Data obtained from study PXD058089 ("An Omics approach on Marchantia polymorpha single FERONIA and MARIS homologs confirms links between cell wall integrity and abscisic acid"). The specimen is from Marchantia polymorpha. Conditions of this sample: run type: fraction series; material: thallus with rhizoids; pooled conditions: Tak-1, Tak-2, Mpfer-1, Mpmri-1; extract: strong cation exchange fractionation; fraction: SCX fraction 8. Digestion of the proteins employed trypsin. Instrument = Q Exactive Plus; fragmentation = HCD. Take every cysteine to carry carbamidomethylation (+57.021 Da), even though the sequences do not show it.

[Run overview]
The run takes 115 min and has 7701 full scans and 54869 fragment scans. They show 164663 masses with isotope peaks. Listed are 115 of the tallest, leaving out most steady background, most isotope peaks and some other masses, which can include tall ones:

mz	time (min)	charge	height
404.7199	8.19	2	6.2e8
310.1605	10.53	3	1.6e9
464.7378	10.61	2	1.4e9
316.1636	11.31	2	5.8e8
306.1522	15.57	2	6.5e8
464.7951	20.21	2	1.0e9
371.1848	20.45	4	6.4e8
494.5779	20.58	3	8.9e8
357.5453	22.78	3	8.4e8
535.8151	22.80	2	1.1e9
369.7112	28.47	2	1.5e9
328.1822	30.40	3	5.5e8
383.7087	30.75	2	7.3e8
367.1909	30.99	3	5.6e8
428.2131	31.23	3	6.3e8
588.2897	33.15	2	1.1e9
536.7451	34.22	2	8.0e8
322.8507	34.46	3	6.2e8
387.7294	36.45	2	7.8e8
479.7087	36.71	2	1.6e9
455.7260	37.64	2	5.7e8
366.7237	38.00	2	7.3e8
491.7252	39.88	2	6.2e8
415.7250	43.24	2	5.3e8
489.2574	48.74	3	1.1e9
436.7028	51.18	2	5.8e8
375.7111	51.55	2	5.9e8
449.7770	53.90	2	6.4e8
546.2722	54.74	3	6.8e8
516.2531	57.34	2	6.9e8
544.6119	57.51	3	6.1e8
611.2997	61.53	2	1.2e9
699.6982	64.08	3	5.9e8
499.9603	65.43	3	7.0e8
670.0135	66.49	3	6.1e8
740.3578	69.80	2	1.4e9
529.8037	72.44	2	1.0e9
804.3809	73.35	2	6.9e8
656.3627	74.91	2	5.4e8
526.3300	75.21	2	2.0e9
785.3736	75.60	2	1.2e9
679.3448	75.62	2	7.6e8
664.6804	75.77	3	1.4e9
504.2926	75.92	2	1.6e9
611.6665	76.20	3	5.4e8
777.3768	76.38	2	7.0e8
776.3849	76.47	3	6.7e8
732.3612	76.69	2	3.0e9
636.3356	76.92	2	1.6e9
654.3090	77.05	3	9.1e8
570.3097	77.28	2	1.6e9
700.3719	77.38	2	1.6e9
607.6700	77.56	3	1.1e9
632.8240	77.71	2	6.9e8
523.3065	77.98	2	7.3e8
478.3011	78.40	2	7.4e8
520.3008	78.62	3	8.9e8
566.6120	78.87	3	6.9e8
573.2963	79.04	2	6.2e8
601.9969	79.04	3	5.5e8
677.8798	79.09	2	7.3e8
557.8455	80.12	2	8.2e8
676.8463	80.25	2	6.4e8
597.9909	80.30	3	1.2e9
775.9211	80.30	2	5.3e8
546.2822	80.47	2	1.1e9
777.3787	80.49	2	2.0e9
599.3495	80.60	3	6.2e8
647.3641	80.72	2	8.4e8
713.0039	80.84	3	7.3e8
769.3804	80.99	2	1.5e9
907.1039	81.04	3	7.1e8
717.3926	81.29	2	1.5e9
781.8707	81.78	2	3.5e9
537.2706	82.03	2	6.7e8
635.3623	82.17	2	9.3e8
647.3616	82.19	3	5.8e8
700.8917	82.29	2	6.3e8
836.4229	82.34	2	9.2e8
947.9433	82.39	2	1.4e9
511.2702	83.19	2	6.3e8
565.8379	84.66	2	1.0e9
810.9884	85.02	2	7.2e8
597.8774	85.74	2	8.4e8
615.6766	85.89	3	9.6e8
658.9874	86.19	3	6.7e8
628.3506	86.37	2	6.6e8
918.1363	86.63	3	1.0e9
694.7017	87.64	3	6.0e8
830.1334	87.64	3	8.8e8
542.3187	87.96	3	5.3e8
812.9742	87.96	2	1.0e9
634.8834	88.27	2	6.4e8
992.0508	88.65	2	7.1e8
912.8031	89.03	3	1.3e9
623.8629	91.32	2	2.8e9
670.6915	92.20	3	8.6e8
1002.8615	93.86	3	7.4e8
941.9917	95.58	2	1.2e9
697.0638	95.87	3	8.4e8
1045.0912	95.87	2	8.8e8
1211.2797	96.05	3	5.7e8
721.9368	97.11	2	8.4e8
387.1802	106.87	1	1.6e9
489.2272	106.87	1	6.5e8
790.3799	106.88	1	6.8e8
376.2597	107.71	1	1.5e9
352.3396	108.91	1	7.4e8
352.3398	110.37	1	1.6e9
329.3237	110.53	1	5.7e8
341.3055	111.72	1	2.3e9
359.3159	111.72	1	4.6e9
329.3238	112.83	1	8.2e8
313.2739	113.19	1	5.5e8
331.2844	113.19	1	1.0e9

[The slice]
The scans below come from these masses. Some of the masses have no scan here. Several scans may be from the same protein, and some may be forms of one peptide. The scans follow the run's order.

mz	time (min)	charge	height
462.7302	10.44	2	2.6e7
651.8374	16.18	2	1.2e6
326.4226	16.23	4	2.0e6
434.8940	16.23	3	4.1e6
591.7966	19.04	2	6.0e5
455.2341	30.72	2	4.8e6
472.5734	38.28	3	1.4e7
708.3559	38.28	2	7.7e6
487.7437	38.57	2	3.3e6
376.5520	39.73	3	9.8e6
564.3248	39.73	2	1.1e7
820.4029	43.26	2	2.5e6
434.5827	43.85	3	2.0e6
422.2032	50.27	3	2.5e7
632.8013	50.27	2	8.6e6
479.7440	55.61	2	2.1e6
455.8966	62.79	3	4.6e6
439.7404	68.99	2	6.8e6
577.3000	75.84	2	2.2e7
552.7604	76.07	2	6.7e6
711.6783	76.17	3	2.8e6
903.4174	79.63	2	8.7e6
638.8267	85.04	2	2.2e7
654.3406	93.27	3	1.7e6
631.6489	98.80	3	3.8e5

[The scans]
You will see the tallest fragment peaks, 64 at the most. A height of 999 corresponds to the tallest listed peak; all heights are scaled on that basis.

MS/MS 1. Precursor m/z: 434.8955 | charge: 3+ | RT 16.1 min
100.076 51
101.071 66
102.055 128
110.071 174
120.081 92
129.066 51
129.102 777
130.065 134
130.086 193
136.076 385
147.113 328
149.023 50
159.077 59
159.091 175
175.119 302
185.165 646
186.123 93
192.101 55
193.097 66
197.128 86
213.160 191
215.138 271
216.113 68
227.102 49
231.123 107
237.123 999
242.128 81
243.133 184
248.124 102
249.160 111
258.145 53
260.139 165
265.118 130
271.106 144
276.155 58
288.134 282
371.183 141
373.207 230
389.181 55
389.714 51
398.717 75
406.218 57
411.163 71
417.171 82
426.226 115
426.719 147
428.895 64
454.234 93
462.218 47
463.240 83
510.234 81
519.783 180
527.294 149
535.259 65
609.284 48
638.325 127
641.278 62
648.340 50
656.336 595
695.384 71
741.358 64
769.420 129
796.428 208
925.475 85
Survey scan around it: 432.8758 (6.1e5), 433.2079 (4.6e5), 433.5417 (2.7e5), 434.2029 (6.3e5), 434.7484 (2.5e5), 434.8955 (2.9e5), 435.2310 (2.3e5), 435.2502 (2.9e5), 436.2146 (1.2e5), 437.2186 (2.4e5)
What each peak is: 147.113 = y1+ +K | 276.155 = y2+ +E | 373.207 = y3+ +P | 695.384 = y6+ +GKH | 796.428 = y7+ +T | 398.717 = y7++ | 925.475 = y8+ +E | 463.240 = y8++ | 519.783 = y9++ +L | 265.118 = b2+ +TY | 129.102 = y1-H2O+ | 130.086 = y1-NH3+ | 258.145 = y2-H2O+ | 389.714 = y7-H2O++ | 454.234 = y8-H2O++ | 237.123 = a2+ | 428.895 = precursor-H2O+++ | 102.055 = imm E | 110.071 = imm H | 136.076 = imm Y
Possible peptides:
* TYLETGKHPEK [secure]

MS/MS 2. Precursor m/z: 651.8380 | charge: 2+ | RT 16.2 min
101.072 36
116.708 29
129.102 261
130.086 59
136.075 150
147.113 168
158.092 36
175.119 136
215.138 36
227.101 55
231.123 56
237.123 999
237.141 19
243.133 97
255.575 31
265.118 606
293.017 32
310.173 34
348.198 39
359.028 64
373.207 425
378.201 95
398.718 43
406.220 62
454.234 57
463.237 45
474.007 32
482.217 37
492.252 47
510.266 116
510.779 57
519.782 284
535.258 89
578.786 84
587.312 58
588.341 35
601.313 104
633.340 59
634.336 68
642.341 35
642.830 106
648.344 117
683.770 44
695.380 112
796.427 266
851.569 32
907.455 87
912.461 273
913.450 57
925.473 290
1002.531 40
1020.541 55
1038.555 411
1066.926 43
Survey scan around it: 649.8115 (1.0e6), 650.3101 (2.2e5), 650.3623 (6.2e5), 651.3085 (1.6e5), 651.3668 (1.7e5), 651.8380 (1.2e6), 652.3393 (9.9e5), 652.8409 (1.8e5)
Same neutral mass as scan 1, in a different charge state and at about the same time. The peaks in common include that scan's y1+, y3+, y6+, y7+, y7++, y8+, y8++ and y9++.
What each peak is: 147.113 = y1+ +K | 373.207 = y3+ +PE | 510.266 = y4+ +H | 695.380 = y6+ +GK | 348.198 = y6++ | 796.427 = y7+ +T | 398.718 = y7++ | 925.473 = y8+ +E | 463.237 = y8++ | 1038.555 = y9+ +L | 519.782 = y9++ | 601.313 = y10++ +Y | 265.118 = b2+ +TY | 378.201 = b3+ +L | 578.786 = b10++ | 129.102 = y1-H2O+ | 130.086 = y1-NH3+ | 492.252 = y4-H2O+ | 907.455 = y8-H2O+ | 454.234 = y8-H2O++ | 1020.541 = y9-H2O+ | 510.779 = y9-H2O++ | 912.461 = b8-H2O+ | 237.123 = a2+ | 642.830 = precursor-H2O++ | 215.138 = int(LE-CO) | 227.101 = int(PE) | 243.133 = int(LE) | 136.075 = imm Y
Possible peptides:
* TYLETGKHPEK [secure]

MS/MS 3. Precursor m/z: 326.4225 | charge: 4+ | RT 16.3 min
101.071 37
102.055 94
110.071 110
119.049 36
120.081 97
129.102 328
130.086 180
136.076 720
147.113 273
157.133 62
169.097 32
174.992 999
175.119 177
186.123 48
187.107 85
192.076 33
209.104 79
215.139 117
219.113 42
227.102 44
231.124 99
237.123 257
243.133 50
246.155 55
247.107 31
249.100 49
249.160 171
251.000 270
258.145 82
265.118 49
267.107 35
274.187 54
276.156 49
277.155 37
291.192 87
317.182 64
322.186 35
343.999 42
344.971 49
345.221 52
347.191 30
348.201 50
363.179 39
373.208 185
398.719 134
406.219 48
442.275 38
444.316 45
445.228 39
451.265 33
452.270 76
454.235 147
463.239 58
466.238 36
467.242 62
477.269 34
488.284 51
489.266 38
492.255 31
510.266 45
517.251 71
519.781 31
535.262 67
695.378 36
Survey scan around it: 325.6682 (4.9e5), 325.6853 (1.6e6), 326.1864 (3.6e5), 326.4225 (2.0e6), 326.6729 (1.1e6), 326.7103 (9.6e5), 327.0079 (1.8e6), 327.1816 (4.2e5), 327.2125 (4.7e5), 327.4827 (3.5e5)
The same neutral mass as scan 2, in a different charge state and at about the same time. Shared peaks include that scan's b2+, y1+, y3+, y4+, y6+, y7++, y8++ and y9++.
What each peak is: 147.113 = y1+ +K | 276.156 = y2+ +E | 373.208 = y3+ +P | 187.107 = y3++ | 510.266 = y4+ +H | 695.378 = y6+ +GK | 398.719 = y7++ +T | 463.239 = y8++ +E | 519.781 = y9++ +L | 265.118 = b2+ +TY | 129.102 = y1-H2O+ | 130.086 = y1-NH3+ | 258.145 = y2-H2O+ | 492.255 = y4-H2O+ | 454.235 = y8-H2O++ | 247.107 = b2-H2O+ | 237.123 = a2+ | 102.055 = imm E | 110.071 = imm H | 136.076 = imm Y
Possible peptides:
* TYLETGKHPEK [secure]

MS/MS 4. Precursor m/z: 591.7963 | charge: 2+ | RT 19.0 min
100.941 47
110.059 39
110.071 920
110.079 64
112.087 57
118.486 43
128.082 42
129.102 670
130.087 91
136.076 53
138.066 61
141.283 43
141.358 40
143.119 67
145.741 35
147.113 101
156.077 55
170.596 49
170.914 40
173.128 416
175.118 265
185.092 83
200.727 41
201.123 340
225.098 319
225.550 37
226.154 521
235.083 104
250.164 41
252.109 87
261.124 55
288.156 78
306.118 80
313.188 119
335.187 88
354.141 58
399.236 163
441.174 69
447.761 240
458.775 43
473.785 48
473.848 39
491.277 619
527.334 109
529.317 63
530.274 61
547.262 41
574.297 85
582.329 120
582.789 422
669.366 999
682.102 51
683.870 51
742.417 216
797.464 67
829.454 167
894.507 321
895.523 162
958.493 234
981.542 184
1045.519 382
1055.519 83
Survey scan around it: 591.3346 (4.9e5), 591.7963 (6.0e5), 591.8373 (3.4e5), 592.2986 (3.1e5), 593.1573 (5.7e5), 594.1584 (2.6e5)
What each peak is: 175.118 = y1+ +R | 742.417 = y7+ | 829.454 = y8+ +S | 958.493 = y9+ +E | 1045.519 = y10+ +S | 225.098 = b2+ +HS | 354.141 = b3+ +E | 441.174 = b4+ +S | 582.789 = precursor-H2O++ | 110.071 = imm H | 112.087 = imm R-NH3
Possible peptides:
* HSESPGNSVIR [secure]

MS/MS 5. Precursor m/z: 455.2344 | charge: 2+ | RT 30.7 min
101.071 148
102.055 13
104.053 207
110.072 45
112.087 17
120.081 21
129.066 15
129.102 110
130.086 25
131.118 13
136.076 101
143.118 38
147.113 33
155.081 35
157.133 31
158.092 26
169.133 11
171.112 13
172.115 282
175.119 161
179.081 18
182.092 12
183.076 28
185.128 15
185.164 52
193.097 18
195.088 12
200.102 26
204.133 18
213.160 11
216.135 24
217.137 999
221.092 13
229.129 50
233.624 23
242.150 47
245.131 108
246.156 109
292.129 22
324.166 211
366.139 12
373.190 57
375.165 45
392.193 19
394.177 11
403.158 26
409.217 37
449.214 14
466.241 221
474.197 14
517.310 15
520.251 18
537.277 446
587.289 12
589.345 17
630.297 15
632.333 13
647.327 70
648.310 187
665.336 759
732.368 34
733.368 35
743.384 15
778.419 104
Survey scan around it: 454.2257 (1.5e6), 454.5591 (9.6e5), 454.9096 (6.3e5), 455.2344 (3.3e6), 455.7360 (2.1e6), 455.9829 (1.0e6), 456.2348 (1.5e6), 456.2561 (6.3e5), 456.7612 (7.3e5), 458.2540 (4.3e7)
What each peak is: 175.119 = y1+ +R | 246.156 = y2+ +A | 409.217 = y3+ +Y | 466.241 = y4+ +G | 233.624 = y4++ | 537.277 = y5+ +A | 665.336 = y6+ +Q | 778.419 = y7+ +I | 245.131 = b2+ +MI | 373.190 = b3+ +Q | 158.092 = y1-NH3+ | 229.129 = y2-NH3+ | 392.193 = y3-NH3+ | 449.214 = y4-NH3+ | 520.251 = y5-NH3+ | 648.310 = y6-NH3+ | 217.137 = a2+ | 129.066 = int(AG) | 193.097 = int(GY-CO) | 200.102 = int(QA) | 221.092 = int(GY) | 242.150 = int(IQ) | 292.129 = int(AGY) | 101.071 = imm Q | 104.053 = imm M | 112.087 = imm R-NH3 | 136.076 = imm Y
Possible peptides:
* MIQAGYAR [secure]

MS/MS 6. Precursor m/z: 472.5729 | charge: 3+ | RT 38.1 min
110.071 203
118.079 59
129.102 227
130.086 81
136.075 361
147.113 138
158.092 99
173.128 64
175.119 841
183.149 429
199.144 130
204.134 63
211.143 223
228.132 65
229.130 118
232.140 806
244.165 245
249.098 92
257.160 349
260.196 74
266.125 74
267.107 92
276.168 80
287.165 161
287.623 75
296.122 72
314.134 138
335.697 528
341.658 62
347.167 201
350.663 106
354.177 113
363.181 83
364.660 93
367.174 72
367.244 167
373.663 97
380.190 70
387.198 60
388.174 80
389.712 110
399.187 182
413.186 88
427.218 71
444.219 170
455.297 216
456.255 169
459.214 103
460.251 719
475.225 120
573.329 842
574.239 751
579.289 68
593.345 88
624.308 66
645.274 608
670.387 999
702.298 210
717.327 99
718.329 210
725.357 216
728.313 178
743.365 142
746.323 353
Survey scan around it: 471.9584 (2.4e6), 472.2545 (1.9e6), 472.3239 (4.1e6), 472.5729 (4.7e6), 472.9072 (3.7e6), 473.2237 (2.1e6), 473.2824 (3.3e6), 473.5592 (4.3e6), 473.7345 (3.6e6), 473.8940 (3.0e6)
What each peak is: 175.119 = y1+ +R | 232.140 = y2+ +G | 347.167 = y3+ +D | 460.251 = y4+ +I | 573.329 = y5+ +I | 670.387 = y6+ +P | 335.697 = y6++ | 388.174 = b3+ +RAC | 459.214 = b4+ +A | 574.239 = b5+ +D | 287.623 = b5++ | 645.274 = b6+ +A | 746.323 = b7+ +T | 373.663 = b7++ | 158.092 = y1-NH3+ | 314.134 = b6-H2O++ | 728.313 = b7-H2O+ | 364.660 = b7-H2O++ | 413.186 = b8-H2O++ | 718.329 = a7+ | 183.149 = int(PI-CO) | 211.143 = int(PI)
Possible peptides:
* RACADATPIIDGR [secure]

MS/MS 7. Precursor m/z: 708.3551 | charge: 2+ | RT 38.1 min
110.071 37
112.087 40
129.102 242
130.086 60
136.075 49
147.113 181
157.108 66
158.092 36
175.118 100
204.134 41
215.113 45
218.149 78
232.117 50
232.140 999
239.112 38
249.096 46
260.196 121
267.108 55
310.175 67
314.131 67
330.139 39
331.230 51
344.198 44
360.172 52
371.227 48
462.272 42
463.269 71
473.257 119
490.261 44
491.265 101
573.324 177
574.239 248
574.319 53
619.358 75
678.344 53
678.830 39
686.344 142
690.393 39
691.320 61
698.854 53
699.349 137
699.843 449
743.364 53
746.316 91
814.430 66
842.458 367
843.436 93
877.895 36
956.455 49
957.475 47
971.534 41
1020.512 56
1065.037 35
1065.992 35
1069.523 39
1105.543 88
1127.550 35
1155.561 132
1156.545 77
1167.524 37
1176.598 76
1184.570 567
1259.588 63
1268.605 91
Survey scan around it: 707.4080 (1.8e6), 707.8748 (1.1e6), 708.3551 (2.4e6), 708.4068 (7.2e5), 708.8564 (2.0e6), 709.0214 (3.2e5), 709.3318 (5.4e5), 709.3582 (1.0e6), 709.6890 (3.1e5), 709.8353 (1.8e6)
Same neutral mass as scan 6, in a different charge state and at about the same time. Recurring here: scan 6's b5+, b7+, y1+, y2+ and y5+.
What each peak is: 175.118 = y1+ +R | 232.140 = y2+ +G | 573.324 = y5+ +IID | 842.458 = y8+ +ATP | 957.475 = y9+ +D | 1259.588 = y12+ +ACA | 574.239 = b5+ | 746.316 = b7+ +AT | 956.455 = b9+ +PI | 1069.523 = b10+ +I | 1184.570 = b11+ +D | 157.108 = y1-H2O+ | 158.092 = y1-NH3+ | 215.113 = y2-NH3+ | 330.139 = y3-NH3+ | 314.131 = b6-H2O++ | 1167.524 = b11-NH3+ | 360.172 = a3+ | 699.349 = precursor-H2O++ | 699.843 = precursor-NH3++ | 112.087 = imm R-NH3
Possible peptides:
* RACADATPIIDGR [secure]

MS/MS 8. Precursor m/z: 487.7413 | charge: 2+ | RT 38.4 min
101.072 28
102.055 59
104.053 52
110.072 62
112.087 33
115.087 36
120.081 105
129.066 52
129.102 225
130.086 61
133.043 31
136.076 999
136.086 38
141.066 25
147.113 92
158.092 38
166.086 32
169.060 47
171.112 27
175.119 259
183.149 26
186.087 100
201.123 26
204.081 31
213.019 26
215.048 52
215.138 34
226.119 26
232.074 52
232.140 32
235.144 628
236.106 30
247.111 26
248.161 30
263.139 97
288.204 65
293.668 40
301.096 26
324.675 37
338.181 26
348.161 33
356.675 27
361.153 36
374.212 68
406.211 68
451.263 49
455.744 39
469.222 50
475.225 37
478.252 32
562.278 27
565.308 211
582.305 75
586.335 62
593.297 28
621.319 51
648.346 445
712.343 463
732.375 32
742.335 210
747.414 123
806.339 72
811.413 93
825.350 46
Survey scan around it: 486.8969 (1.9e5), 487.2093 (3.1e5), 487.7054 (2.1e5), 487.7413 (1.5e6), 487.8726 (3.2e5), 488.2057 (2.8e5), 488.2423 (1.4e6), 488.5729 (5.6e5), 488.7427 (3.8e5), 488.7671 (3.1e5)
What each peak is: 175.119 = y1+ +R | 288.204 = y2+ +I | 451.263 = y3+ +Y | 565.308 = y4+ +N | 712.343 = y5+ +M[+15.9949] | 356.675 = y5++ | 811.413 = y6+ +V | 406.211 = y6++ | 263.139 = b2+ +YV | 158.092 = y1-NH3+ | 648.346 = y5-CH4SO+ | 324.675 = y5-CH4SO++ | 348.161 = y5-NH3++ | 747.414 = y6-CH4SO+ | 374.212 = y6-CH4SO++ | 235.144 = a2+ | 455.744 = precursor-CH4SO++ | 247.111 = int(VM[+15.9949]) | 361.153 = int(VM[+15.9949]N) | 104.053 = imm M | 112.087 = imm R-NH3 | 136.076 = imm Y
Possible peptides:
* YVM[+15.9949]NYIR [secure]

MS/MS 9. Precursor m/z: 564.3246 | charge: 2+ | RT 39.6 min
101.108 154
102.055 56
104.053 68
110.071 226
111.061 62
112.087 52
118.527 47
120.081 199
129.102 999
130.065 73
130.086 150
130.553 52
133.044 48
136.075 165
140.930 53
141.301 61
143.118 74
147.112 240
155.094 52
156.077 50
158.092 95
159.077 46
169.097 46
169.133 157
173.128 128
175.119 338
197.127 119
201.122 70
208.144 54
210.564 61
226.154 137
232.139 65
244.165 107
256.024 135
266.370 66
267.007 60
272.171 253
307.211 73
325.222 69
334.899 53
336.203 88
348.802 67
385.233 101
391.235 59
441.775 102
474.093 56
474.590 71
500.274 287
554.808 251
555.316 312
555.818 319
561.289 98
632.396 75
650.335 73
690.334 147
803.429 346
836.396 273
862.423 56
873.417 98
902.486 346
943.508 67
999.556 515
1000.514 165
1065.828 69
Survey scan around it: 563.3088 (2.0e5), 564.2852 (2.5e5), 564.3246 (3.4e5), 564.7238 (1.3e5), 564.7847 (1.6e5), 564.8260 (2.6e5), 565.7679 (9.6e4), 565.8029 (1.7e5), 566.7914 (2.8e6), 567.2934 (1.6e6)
What each peak is: 175.119 = y1+ +R | 232.139 = y2+ +G | 561.289 = y5+ +ESL | 690.334 = y6+ +E | 803.429 = y7+ +L | 902.486 = y8+ +V | 999.556 = y9+ +P | 500.274 = y9++ | 226.154 = b2+ +KP | 325.222 = b3+ +V | 158.092 = y1-NH3+ | 208.144 = b2-H2O+ | 307.211 = b3-H2O+ | 101.108 = a1+ | 555.316 = precursor-H2O++ | 555.818 = precursor-NH3++ | 102.055 = imm E | 112.087 = imm R-NH3
Possible peptides:
* KPVLEESLGR [secure]

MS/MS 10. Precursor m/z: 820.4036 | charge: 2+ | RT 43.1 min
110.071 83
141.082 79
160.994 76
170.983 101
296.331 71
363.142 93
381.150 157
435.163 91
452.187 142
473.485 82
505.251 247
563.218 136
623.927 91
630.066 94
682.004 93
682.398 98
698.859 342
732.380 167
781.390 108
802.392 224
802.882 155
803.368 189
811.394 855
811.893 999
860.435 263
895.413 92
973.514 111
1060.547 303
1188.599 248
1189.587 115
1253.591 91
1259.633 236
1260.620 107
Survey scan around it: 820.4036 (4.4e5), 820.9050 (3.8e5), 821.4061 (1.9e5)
What each peak is: 505.251 = y4+ | 732.380 = y6+ +QV | 860.435 = y7+ +Q | 973.514 = y8+ +L | 1060.547 = y9+ +S | 1188.599 = y10+ +Q | 1259.633 = y11+ +A | 698.859 = y12++ +H | 381.150 = b3+ +QDH | 452.187 = b4+ +A | 363.142 = b3-H2O+ | 435.163 = b4-NH3+ | 563.218 = b5-NH3+ | 811.394 = precursor-H2O++ | 811.893 = precursor-NH3++ | 110.071 = imm H
Possible peptides:
* QDHAQSLQQVAMQR [secure]

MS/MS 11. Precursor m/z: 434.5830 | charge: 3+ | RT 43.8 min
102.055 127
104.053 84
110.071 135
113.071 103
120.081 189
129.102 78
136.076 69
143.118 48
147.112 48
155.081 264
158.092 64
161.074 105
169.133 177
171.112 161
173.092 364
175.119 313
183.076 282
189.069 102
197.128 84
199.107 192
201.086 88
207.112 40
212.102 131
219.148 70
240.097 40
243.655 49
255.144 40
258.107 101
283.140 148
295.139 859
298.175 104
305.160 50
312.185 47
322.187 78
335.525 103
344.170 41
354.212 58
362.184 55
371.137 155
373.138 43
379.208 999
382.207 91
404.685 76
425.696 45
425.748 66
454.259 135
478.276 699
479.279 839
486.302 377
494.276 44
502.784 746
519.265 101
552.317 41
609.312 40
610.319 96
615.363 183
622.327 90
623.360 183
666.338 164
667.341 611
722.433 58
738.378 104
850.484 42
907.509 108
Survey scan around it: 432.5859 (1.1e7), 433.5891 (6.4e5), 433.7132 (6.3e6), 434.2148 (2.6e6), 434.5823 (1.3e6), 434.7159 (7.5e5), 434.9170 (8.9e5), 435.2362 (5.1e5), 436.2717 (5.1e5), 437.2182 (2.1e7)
What each peak is: 175.119 = y1+ +R | 486.302 = y4+ +PLT | 243.655 = y4++ | 623.360 = y5+ +H | 312.185 = y5++ | 722.433 = y6+ +V | 850.484 = y8+ +GA | 425.748 = y8++ | 907.509 = y9+ +G | 454.259 = y9++ | 502.784 = y10++ +P | 335.525 = y10+++ | 552.317 = y11++ +V | 199.107 = b2+ +TP | 298.175 = b3+ +V | 158.092 = y1-NH3+ | 494.276 = y10-NH3++ | 171.112 = a2+ | 212.102 = int(PGG) | 283.140 = int(PGGA) | 382.207 = int(PGGAV) | 519.265 = int(PGGAVH) | 110.071 = imm H
Possible peptides:
* TPVPGGAVHPLTR [secure]
Probably mixed in: EAGMVGFR/2 at m/z 433.71, with 201.086 = b2+ | 258.107 = b3+ | 322.187 = y2+ | 379.208 = y3+ | 478.276 = y4+ | 609.312 = y5+ | 666.338 = y6+

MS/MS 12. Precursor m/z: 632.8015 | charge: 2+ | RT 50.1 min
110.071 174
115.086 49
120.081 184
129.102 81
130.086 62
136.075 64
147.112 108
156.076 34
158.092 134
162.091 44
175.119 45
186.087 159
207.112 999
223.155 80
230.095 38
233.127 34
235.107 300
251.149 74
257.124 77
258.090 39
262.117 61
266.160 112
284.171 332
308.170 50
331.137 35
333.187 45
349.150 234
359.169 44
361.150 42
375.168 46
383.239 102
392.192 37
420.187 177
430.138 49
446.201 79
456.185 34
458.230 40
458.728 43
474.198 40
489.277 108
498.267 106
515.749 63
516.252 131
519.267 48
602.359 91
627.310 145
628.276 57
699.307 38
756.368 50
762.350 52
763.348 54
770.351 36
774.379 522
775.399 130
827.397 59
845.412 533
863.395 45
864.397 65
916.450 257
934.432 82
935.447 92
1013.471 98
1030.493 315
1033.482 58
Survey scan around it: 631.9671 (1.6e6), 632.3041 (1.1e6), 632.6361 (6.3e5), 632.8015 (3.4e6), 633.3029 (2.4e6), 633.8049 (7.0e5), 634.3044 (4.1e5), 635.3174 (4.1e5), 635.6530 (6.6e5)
What each peak is: 147.112 = y1+ +K | 284.171 = y2+ +H | 383.239 = y3+ +V | 498.267 = y4+ +D | 627.310 = y5+ +E | 774.379 = y6+ +F | 845.412 = y7+ +A | 916.450 = y8+ +A | 458.728 = y8++ | 1030.493 = y9+ +N | 515.749 = y9++ | 235.107 = b2+ +SF | 349.150 = b3+ +N | 420.187 = b4+ +A | 129.102 = y1-H2O+ | 130.086 = y1-NH3+ | 266.160 = y2-H2O+ | 756.368 = y6-H2O+ | 827.397 = y7-H2O+ | 1013.471 = y9-NH3+ | 331.137 = b3-H2O+ | 474.198 = b5-NH3+ | 207.112 = a2+ | 392.192 = a4+ | 158.092 = int(NA-CO) | 186.087 = int(NA) | 257.124 = int(NAA) | 262.117 = int(FN) | 110.071 = imm H | 120.081 = imm F
Possible peptides:
* SFNAAFEDVHK [secure]

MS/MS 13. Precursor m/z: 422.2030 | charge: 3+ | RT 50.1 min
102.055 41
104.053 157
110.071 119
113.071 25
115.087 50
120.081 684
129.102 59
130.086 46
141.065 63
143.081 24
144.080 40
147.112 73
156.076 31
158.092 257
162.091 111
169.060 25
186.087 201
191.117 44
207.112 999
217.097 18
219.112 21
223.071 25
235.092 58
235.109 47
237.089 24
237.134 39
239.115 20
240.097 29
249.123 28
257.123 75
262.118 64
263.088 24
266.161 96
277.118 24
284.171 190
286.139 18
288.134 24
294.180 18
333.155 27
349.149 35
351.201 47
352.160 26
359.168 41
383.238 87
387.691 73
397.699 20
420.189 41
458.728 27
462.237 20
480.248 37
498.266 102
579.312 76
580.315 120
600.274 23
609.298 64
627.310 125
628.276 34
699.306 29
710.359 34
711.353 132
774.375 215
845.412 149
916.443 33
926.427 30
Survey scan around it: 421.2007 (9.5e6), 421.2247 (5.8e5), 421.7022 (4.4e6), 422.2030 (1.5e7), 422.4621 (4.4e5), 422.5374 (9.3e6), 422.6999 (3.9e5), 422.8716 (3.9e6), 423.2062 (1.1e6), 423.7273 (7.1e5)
Same neutral mass as scan 12, in a different charge state and at about the same time. Recurring here: that scan's y2+, y3+, y4+, y5+, y6+, y7+, y8+ and y8++.
What each peak is: 147.112 = y1+ +K | 284.171 = y2+ +H | 383.238 = y3+ +V | 498.266 = y4+ +D | 627.310 = y5+ +E | 774.375 = y6+ +F | 387.691 = y6++ | 845.412 = y7+ +A | 916.443 = y8+ +A | 458.728 = y8++ | 235.109 = b2+ +SF | 349.149 = b3+ +N | 420.189 = b4+ +A | 129.102 = y1-H2O+ | 130.086 = y1-NH3+ | 266.161 = y2-H2O+ | 609.298 = y5-H2O+ | 217.097 = b2-H2O+ | 207.112 = a2+ | 115.087 = int(AA-CO) | 143.081 = int(AA) | 158.092 = int(NA-CO) | 186.087 = int(NA) | 191.117 = int(AF-CO) | 219.112 = int(AF) | 237.134 = int(VH) | 249.123 = int(FE-CO) | 257.123 = int(NAA) | 262.118 = int(FN) | 277.118 = int(FE) | 333.155 = int(FNA) | 352.160 = int(DVH) | 102.055 = imm E | 110.071 = imm H | 120.081 = imm F
Possible peptides:
* SFNAAFEDVHK [secure]

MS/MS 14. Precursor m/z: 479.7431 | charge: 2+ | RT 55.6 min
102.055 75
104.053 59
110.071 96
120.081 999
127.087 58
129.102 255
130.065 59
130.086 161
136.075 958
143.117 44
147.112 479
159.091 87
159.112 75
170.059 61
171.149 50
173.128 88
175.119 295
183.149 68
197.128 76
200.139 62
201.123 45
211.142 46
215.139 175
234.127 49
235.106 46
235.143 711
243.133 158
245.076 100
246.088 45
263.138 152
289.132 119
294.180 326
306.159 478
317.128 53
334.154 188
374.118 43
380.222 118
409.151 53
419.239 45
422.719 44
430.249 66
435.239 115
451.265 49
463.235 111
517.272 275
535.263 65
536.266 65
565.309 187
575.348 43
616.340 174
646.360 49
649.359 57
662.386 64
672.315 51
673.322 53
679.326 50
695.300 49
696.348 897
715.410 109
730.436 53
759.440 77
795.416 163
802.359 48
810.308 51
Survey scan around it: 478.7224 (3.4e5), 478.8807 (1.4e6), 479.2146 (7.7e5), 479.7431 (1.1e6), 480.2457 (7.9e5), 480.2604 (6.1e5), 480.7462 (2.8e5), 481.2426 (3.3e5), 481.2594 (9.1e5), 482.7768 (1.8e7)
Compared with scan 8, the neutral mass is about 16.00 Da lighter. The peaks in common include that scan's b2+, y1+, y3+ and y4+. Moved by the same mass: that scan's y5+ to 696.348, y6+ to 795.416.
What each peak is: 175.119 = y1+ +R | 451.265 = y3+ +YI | 565.309 = y4+ +N | 696.348 = y5+ +M | 795.416 = y6+ +V | 263.138 = b2+ +YV | 679.326 = y5-NH3+ | 235.143 = a2+ | 409.151 = int(MNY) | 104.053 = imm M | 136.075 = imm Y
Possible peptides:
* YVMNYIR [secure]

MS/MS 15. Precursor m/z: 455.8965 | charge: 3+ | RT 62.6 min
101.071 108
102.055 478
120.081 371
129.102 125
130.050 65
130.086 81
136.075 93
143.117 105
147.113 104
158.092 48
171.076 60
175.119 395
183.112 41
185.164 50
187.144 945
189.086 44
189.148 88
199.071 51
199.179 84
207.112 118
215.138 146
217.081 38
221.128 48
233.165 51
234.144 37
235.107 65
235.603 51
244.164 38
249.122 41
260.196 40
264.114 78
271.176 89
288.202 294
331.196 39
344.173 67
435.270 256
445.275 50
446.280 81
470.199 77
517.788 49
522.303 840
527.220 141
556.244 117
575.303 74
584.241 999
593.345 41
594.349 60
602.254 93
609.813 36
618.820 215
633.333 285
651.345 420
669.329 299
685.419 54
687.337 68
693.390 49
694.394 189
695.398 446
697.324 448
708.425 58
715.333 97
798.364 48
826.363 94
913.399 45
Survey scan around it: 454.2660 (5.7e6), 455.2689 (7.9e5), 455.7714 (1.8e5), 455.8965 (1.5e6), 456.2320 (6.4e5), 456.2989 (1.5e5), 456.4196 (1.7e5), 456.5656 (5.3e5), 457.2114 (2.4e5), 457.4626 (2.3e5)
What each peak is: 175.119 = y1+ +R | 288.202 = y2+ +I | 435.270 = y3+ +F | 522.303 = y4+ +S | 651.345 = y5+ +E | 517.788 = y9++ | 575.303 = y10++ +D | 618.820 = y11++ +S | 217.081 = b2+ +ES | 602.254 = b6+ | 715.333 = b7+ +L | 158.092 = y1-NH3+ | 271.176 = y2-NH3+ | 633.333 = y5-H2O+ | 609.813 = y11-H2O++ | 199.071 = b2-H2O+ | 470.199 = b4-H2O+ | 235.603 = b4-H2O++ | 527.220 = b5-H2O+ | 264.114 = b5-H2O++ | 584.241 = b6-H2O+ | 697.324 = b7-H2O+ | 826.363 = b8-H2O+ | 913.399 = b9-H2O+ | 102.055 = a1+ | 189.086 = a2+ | 687.337 = a7+ | 207.112 = int(SF-CO) | 235.107 = int(SF) | 120.081 = imm F
Possible peptides:
* ESDRGGLESFIR [secure]

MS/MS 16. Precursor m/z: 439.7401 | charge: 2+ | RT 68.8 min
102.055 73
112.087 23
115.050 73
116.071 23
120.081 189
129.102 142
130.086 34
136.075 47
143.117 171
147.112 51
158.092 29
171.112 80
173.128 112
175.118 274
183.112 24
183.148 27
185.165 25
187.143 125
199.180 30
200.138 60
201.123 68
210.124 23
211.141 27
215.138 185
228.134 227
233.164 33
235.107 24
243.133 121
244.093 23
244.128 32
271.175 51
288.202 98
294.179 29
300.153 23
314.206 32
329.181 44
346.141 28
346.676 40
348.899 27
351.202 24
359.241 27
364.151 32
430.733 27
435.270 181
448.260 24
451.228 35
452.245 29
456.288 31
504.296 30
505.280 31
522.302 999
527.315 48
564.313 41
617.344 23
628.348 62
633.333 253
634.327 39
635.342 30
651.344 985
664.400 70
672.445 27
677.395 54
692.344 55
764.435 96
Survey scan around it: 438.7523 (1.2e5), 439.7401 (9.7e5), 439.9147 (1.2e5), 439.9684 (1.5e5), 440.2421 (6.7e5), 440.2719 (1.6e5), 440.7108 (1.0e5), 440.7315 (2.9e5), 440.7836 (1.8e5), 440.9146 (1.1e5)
Relative to scan 15, the neutral mass is about 487.20 Da lighter. Recurring here: that scan's y1+, y2+, y3+, y4+ and y5+. Moved by the same mass: scan 15's b6+ to 115.050 (b2+ here), b7+ to 228.134 (b3+ here).
What each peak is: 175.118 = y1+ +R | 288.202 = y2+ +I | 435.270 = y3+ +F | 522.302 = y4+ +S | 651.344 = y5+ +E | 764.435 = y6+ +L | 115.050 = b2+ +GG | 228.134 = b3+ +L | 158.092 = y1-NH3+ | 271.175 = y2-NH3+ | 504.296 = y4-H2O+ | 505.280 = y4-NH3+ | 633.333 = y5-H2O+ | 210.124 = b3-H2O+ | 200.138 = a3+ | 430.733 = precursor-H2O++ | 143.117 = int(GL-CO) | 171.112 = int(GL) | 215.138 = int(LE-CO) | 235.107 = int(SF) | 243.133 = int(LE) | 300.153 = int(GLE) | 346.141 = int(ESF-H2O) | 364.151 = int(ESF) | 102.055 = imm E | 112.087 = imm R-NH3 | 120.081 = imm F
Possible peptides:
* GGLESFIR [secure]

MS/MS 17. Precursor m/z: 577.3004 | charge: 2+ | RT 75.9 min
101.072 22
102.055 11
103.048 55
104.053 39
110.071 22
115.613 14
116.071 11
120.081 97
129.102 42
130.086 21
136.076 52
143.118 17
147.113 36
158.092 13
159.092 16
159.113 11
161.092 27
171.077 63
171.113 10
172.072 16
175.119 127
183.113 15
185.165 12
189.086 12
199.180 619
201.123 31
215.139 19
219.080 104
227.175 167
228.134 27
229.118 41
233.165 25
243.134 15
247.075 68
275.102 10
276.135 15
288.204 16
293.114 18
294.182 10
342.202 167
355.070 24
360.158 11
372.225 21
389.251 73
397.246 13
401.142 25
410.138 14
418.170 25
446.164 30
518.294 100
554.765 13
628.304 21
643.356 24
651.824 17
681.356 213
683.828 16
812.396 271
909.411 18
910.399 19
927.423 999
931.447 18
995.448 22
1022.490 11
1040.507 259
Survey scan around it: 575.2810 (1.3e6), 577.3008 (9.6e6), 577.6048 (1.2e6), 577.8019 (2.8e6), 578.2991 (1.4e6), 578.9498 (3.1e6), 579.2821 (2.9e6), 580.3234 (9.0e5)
What each peak is: 175.119 = y1+ +R | 288.204 = y2+ +L | 389.251 = y3+ +T | 518.294 = y4+ +E | 681.356 = y5+ +Y | 812.396 = y6+ +M | 927.423 = y7+ +D | 1040.507 = y8+ +L | 227.175 = b2+ +IL | 342.202 = b3+ +D | 158.092 = y1-NH3+ | 372.225 = y3-NH3+ | 909.411 = y7-H2O+ | 910.399 = y7-NH3+ | 1022.490 = y8-H2O+ | 199.180 = a2+ | 201.123 = int(LD-CO) | 215.139 = int(TL) | 219.080 = int(DM-CO) | 229.118 = int(LD) | 247.075 = int(DM) | 275.102 = int(YE-H2O) | 293.114 = int(YE) | 360.158 = int(LDM) | 410.138 = int(DMY) | 102.055 = imm E | 104.053 = imm M | 136.076 = imm Y
Possible peptides:
* ILDMYETLR [secure]

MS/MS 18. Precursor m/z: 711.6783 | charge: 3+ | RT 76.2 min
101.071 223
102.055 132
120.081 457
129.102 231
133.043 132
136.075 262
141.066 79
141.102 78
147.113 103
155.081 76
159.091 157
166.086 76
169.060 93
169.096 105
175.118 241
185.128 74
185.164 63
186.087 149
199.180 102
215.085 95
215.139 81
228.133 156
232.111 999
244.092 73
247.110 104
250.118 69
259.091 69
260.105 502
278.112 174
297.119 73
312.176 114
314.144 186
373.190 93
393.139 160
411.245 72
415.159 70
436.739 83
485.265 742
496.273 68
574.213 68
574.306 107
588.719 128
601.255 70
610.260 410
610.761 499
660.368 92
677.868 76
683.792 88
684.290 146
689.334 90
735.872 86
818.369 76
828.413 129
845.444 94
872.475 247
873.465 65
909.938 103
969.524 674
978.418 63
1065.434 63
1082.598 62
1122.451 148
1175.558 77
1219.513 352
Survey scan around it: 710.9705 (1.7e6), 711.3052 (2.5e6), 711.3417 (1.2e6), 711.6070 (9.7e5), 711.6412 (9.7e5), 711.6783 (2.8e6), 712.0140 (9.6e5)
What each peak is: 147.113 = y1+ +K | 872.475 = y7+ | 436.739 = y7++ | 969.524 = y8+ +P | 485.265 = y8++ | 1082.598 = y9+ +L | 828.413 = y13++ | 909.938 = y14++ +Y | 186.087 = b2+ +AN | 314.144 = b3+ +Q | 129.102 = y1-H2O+ | 169.060 = b2-NH3+ | 297.119 = b3-NH3+ | 574.213 = int(WEEE) | 101.071 = imm Q | 102.055 = imm E | 120.081 = imm F | 136.075 = imm Y | 159.091 = imm W
Possible peptides:
* ANQYWEEELPPNFNRPK with an M+1 precursor [probable]

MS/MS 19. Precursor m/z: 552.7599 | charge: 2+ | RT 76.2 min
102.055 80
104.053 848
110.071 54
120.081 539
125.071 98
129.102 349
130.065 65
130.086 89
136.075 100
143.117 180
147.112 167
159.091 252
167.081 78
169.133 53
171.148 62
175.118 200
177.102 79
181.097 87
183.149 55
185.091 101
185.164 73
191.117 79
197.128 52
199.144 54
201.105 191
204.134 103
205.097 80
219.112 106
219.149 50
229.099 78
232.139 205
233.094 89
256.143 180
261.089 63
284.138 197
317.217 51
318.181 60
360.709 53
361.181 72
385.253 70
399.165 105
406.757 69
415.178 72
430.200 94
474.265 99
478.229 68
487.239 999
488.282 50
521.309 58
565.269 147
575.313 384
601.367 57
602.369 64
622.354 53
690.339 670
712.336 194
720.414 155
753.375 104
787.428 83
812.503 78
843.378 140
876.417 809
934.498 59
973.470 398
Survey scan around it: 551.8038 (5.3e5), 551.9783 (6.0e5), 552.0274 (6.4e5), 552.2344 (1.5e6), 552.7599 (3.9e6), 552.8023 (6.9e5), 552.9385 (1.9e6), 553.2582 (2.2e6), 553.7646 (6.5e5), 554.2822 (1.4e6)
What each peak is: 175.118 = y1+ +R | 232.139 = y2+ +G | 361.181 = y3+ +E | 474.265 = y4+ +L | 575.313 = y5+ +T | 690.339 = y6+ +D | 876.417 = y7+ +W | 973.470 = y8+ +P | 487.239 = y8++ | 229.099 = b2+ +MP | 415.178 = b3+ +W | 430.200 = y7-NH3++ | 478.229 = y8-H2O++ | 201.105 = a2+ | 256.143 = int(PW-CO) | 284.138 = int(PW) | 399.165 = int(PWD) | 102.055 = imm E | 104.053 = imm M | 159.091 = imm W
Possible peptides:
* MPWDTLEGR [secure]

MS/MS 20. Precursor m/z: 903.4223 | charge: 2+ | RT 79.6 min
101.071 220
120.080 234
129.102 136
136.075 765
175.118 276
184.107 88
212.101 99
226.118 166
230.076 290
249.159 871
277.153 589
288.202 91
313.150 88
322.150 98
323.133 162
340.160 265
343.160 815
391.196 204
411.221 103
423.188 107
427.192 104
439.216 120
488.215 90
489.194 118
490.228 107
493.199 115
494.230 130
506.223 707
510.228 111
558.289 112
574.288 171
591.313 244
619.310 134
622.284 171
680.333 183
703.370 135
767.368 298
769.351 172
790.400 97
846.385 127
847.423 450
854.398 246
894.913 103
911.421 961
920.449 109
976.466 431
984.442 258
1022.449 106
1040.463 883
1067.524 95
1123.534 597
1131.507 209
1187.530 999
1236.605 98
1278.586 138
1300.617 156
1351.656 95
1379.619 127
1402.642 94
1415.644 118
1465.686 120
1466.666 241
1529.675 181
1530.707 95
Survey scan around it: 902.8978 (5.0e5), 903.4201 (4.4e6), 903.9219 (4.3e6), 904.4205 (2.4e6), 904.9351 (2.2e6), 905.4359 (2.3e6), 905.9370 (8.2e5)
What each peak is: 175.118 = y1+ +R | 288.202 = y2+ +L | 680.333 = y6+ | 767.368 = y7+ +S | 854.398 = y8+ +S | 911.421 = y9+ +G | 1040.463 = y10+ +E | 1187.530 = y11+ +F | 1300.617 = y12+ +L | 1415.644 = y13+ +D | 1529.675 = y14+ +N | 277.153 = b2+ +YL | 391.196 = b3+ +N | 506.223 = b4+ +D | 619.310 = b5+ +L | 703.370 = y7-CH4SO+ | 790.400 = y8-CH4SO+ | 847.423 = y9-CH4SO+ | 976.466 = y10-CH4SO+ | 1123.534 = y11-CH4SO+ | 1465.686 = y14-CH4SO+ | 488.215 = b4-H2O+ | 489.194 = b4-NH3+ | 1022.449 = b9-NH3+ | 249.159 = a2+ | 591.313 = a5+ | 894.913 = precursor-NH3++ | 230.076 = int(ND) | 343.160 = int(LND) | 490.228 = int(NDLF) | 120.080 = imm F | 136.075 = imm Y
Possible peptides:
* YLNDLFEGSSGSM[+15.9949]TLR [secure]

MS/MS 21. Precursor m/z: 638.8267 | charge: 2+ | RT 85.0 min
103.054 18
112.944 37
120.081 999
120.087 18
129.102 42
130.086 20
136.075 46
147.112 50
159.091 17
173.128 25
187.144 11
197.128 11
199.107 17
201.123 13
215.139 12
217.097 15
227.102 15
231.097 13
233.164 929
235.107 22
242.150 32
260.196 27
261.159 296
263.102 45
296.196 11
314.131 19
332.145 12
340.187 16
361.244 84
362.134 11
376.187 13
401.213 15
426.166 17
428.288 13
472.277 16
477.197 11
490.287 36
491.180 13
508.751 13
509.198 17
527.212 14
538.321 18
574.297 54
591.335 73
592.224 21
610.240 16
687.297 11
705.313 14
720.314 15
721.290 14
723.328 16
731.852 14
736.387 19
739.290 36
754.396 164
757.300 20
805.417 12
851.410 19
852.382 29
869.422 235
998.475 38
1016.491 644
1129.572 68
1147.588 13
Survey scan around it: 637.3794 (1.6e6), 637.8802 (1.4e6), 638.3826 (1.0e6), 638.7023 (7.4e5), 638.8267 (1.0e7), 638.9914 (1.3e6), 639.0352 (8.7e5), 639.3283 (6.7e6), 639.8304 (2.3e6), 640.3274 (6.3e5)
What each peak is: 147.112 = y1+ +K | 260.196 = y2+ +L | 361.244 = y3+ +T | 490.287 = y4+ +E | 591.335 = y5+ +T | 754.396 = y6+ +Y | 869.422 = y7+ +D | 1016.491 = y8+ +F | 508.751 = y8++ | 1129.572 = y9+ +L | 261.159 = b2+ +FL | 129.102 = y1-H2O+ | 130.086 = y1-NH3+ | 472.277 = y4-H2O+ | 736.387 = y6-H2O+ | 851.410 = y7-H2O+ | 998.475 = y8-H2O+ | 233.164 = a2+ | 187.144 = int(TL-CO) | 197.128 = int(TL-H2O) | 215.139 = int(TL) | 231.097 = int(TE) | 235.107 = int(FD-CO) | 263.102 = int(FD) | 314.131 = int(TET-H2O) | 332.145 = int(TET) | 376.187 = int(LFD) | 426.166 = int(FDY) | 527.212 = int(FDYT) | 120.081 = imm F | 136.075 = imm Y
Possible peptides:
* FLFDYTETLK [secure]

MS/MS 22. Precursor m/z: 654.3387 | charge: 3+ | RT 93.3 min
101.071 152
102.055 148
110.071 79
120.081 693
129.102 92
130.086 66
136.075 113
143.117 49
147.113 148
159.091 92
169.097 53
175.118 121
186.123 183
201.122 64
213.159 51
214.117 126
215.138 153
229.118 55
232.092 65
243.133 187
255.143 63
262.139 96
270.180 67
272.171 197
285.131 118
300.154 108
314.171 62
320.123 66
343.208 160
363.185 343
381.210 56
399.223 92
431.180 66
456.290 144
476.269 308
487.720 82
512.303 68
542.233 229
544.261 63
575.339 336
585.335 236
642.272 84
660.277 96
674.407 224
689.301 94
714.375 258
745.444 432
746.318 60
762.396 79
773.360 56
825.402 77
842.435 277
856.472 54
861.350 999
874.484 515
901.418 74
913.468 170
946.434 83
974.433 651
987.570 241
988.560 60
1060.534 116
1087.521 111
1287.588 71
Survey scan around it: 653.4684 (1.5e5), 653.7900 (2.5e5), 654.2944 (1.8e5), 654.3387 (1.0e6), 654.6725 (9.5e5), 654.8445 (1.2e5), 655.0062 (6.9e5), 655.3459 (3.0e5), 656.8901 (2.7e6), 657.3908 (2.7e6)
What each peak is: 147.113 = y1+ +K | 262.139 = y2+ +D | 363.185 = y3+ +T | 476.269 = y4+ +I | 575.339 = y5+ +V | 674.407 = y6+ +V | 745.444 = y7+ +A | 874.484 = y8+ +E | 987.570 = y9+ +L | 285.131 = b2+ +HF | 542.233 = b4+ +EQ | 689.301 = b5+ +F | 746.318 = b6+ +G | 861.350 = b7+ +D | 431.180 = b7++ | 974.433 = b8+ +I | 487.720 = b8++ | 1087.521 = b9+ +L | 544.261 = b9++ | 1287.588 = b11+ +EA | 129.102 = y1-H2O+ | 130.086 = y1-NH3+ | 856.472 = y8-H2O+ | 946.434 = a8+ | 201.122 = int(DI-CO) | 213.159 = int(VI) | 215.138 = int(IT) | 229.118 = int(DI) | 243.133 = int(LE) | 270.180 = int(AVV) | 300.154 = int(EAV) | 314.171 = int(LEA) | 320.123 = int(FGD) | 399.223 = int(GDIL) | 101.071 = imm Q | 102.055 = imm E | 110.071 = imm H | 120.081 = imm F
Possible peptides:
* HFEQFGDILEAVVITDK [secure]
Probably mixed in: SGSVEEALQFAQEELAPR/3 at m/z 654.33, with 175.118 = y1+ | 232.092 = b3+ | 272.171 = y2+ | 343.208 = y3+ | 456.290 = y4+ | 585.335 = y5+ | 660.277 = b7+ | 714.375 = y6+ | 773.360 = b8+ | 842.435 = y7+ | 901.418 = b9+ | 913.468 = y8+ | 1060.534 = y9+

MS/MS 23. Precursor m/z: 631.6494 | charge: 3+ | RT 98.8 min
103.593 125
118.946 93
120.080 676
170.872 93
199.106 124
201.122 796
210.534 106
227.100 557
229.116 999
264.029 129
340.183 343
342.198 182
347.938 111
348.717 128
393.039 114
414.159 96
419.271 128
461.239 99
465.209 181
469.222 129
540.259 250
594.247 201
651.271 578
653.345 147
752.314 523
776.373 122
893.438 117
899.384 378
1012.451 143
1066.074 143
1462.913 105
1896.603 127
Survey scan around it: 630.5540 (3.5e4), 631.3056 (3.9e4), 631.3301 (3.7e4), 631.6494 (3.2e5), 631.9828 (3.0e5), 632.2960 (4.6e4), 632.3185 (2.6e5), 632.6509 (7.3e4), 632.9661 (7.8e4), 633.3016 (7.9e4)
What each peak is: 465.209 = y4+ | 594.247 = y5+ +E | 651.271 = y6+ +G | 752.314 = y7+ +T | 899.384 = y8+ +F | 776.373 = y14++ | 229.116 = b2+ +DL | 342.198 = b3+ +I | 201.122 = a2+ | 199.106 = int(PE-CO) | 227.100 = int(PE) | 340.183 = int(IPE) | 469.222 = int(PEIE) | 540.259 = int(PEIEA) | 653.345 = int(PEIEAI) | 120.080 = imm F
Possible peptides:
* DLIPEIEAIFTGEGCTK [probable]

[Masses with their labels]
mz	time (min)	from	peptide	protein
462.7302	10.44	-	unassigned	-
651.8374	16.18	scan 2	TYLETGKHPEK	Exocyst subunit Exo70 family protein (A0A176VR95)
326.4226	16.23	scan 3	TYLETGKHPEK	Exocyst subunit Exo70 family protein (A0A176VR95)
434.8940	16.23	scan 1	TYLETGKHPEK	Exocyst subunit Exo70 family protein (A0A176VR95)
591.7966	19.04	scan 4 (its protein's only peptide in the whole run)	HSESPGNSVIR	Smr domain-containing protein (A0A176VVL8) (rests on one peptide)
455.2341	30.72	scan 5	MIQAGYAR	Exocyst subunit Exo70 family protein (A0A176VR95)
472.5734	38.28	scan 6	RACADATPIIDGR	RRM domain-containing protein (A0A2R6VZZ0)
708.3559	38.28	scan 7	RACADATPIIDGR	RRM domain-containing protein (A0A2R6VZZ0)
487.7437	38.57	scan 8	YVM[+15.9949]NYIR	Exocyst subunit Exo70 family protein (A0A176VR95)
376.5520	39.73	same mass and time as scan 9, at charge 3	KPVLEESLGR	Exocyst subunit Exo70 family protein (A0A176VR95)
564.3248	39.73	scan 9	KPVLEESLGR	Exocyst subunit Exo70 family protein (A0A176VR95)
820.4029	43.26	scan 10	QDHAQSLQQVAMQR	Exocyst subunit Exo70 family protein (A0A176VR95)
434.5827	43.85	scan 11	TPVPGGAVHPLTR	Exocyst subunit Exo70 family protein (A0A176VR95)
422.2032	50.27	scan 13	SFNAAFEDVHK	Exocyst subunit Exo70 family protein (A0A176VR95)
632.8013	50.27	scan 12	SFNAAFEDVHK	Exocyst subunit Exo70 family protein (A0A176VR95)
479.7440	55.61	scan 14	YVMNYIR	Exocyst subunit Exo70 family protein (A0A176VR95)
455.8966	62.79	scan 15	ESDRGGLESFIR	Arf-GAP domain-containing protein (A0A176WIJ5)
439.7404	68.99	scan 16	GGLESFIR	Arf-GAP domain-containing protein (A0A176WIJ5)
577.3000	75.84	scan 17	ILDMYETLR	Exocyst subunit Exo70 family protein (A0A176VR95)
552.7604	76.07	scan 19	MPWDTLEGR	Exocyst subunit Exo70 family protein (A0A176VR95)
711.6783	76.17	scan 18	ANQYWEEELPPNFNRPK with an M+1 precursor	Arf-GAP domain-containing protein (A0A176WIJ5)
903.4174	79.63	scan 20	YLNDLFEGSSGSM[+15.9949]TLR	Exocyst subunit Exo70 family protein (A0A176VR95)
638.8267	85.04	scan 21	FLFDYTETLK	Exocyst subunit Exo70 family protein (A0A176VR95)
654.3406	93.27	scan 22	HFEQFGDILEAVVITDK	RRM domain-containing protein (A0A2R6VZZ0)
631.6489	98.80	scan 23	DLIPEIEAIFTGEGCTK	Exocyst subunit Exo70 family protein (A0A176VR95)

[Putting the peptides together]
- Scans 1, 2, 3, 5, 8, 9, 10, 11, 12, 13, 14, 17, 19, 20, 21 and 23: 12 peptides of Exocyst subunit Exo70 family protein (AXG93_2423s1120, A0A176VR95). These scans cover residues 183-196, 280-287, 298-307, 321-329, 398-423, 457-486, 634-644, 681-691 and 703-718 of its 725 residues.
- Scans 6, 7 and 22: 2 peptides of RRM domain-containing protein (MARPO_0216s0007, A0A2R6VZZ0). These scans cover residues 47-63 and 84-96 of its 309 residues.
- Scans 15, 16 and 18: 3 peptides of Arf-GAP domain-containing protein (AXG93_1793s1020, A0A176WIJ5). These scans cover residues 94-122 of its 614 residues.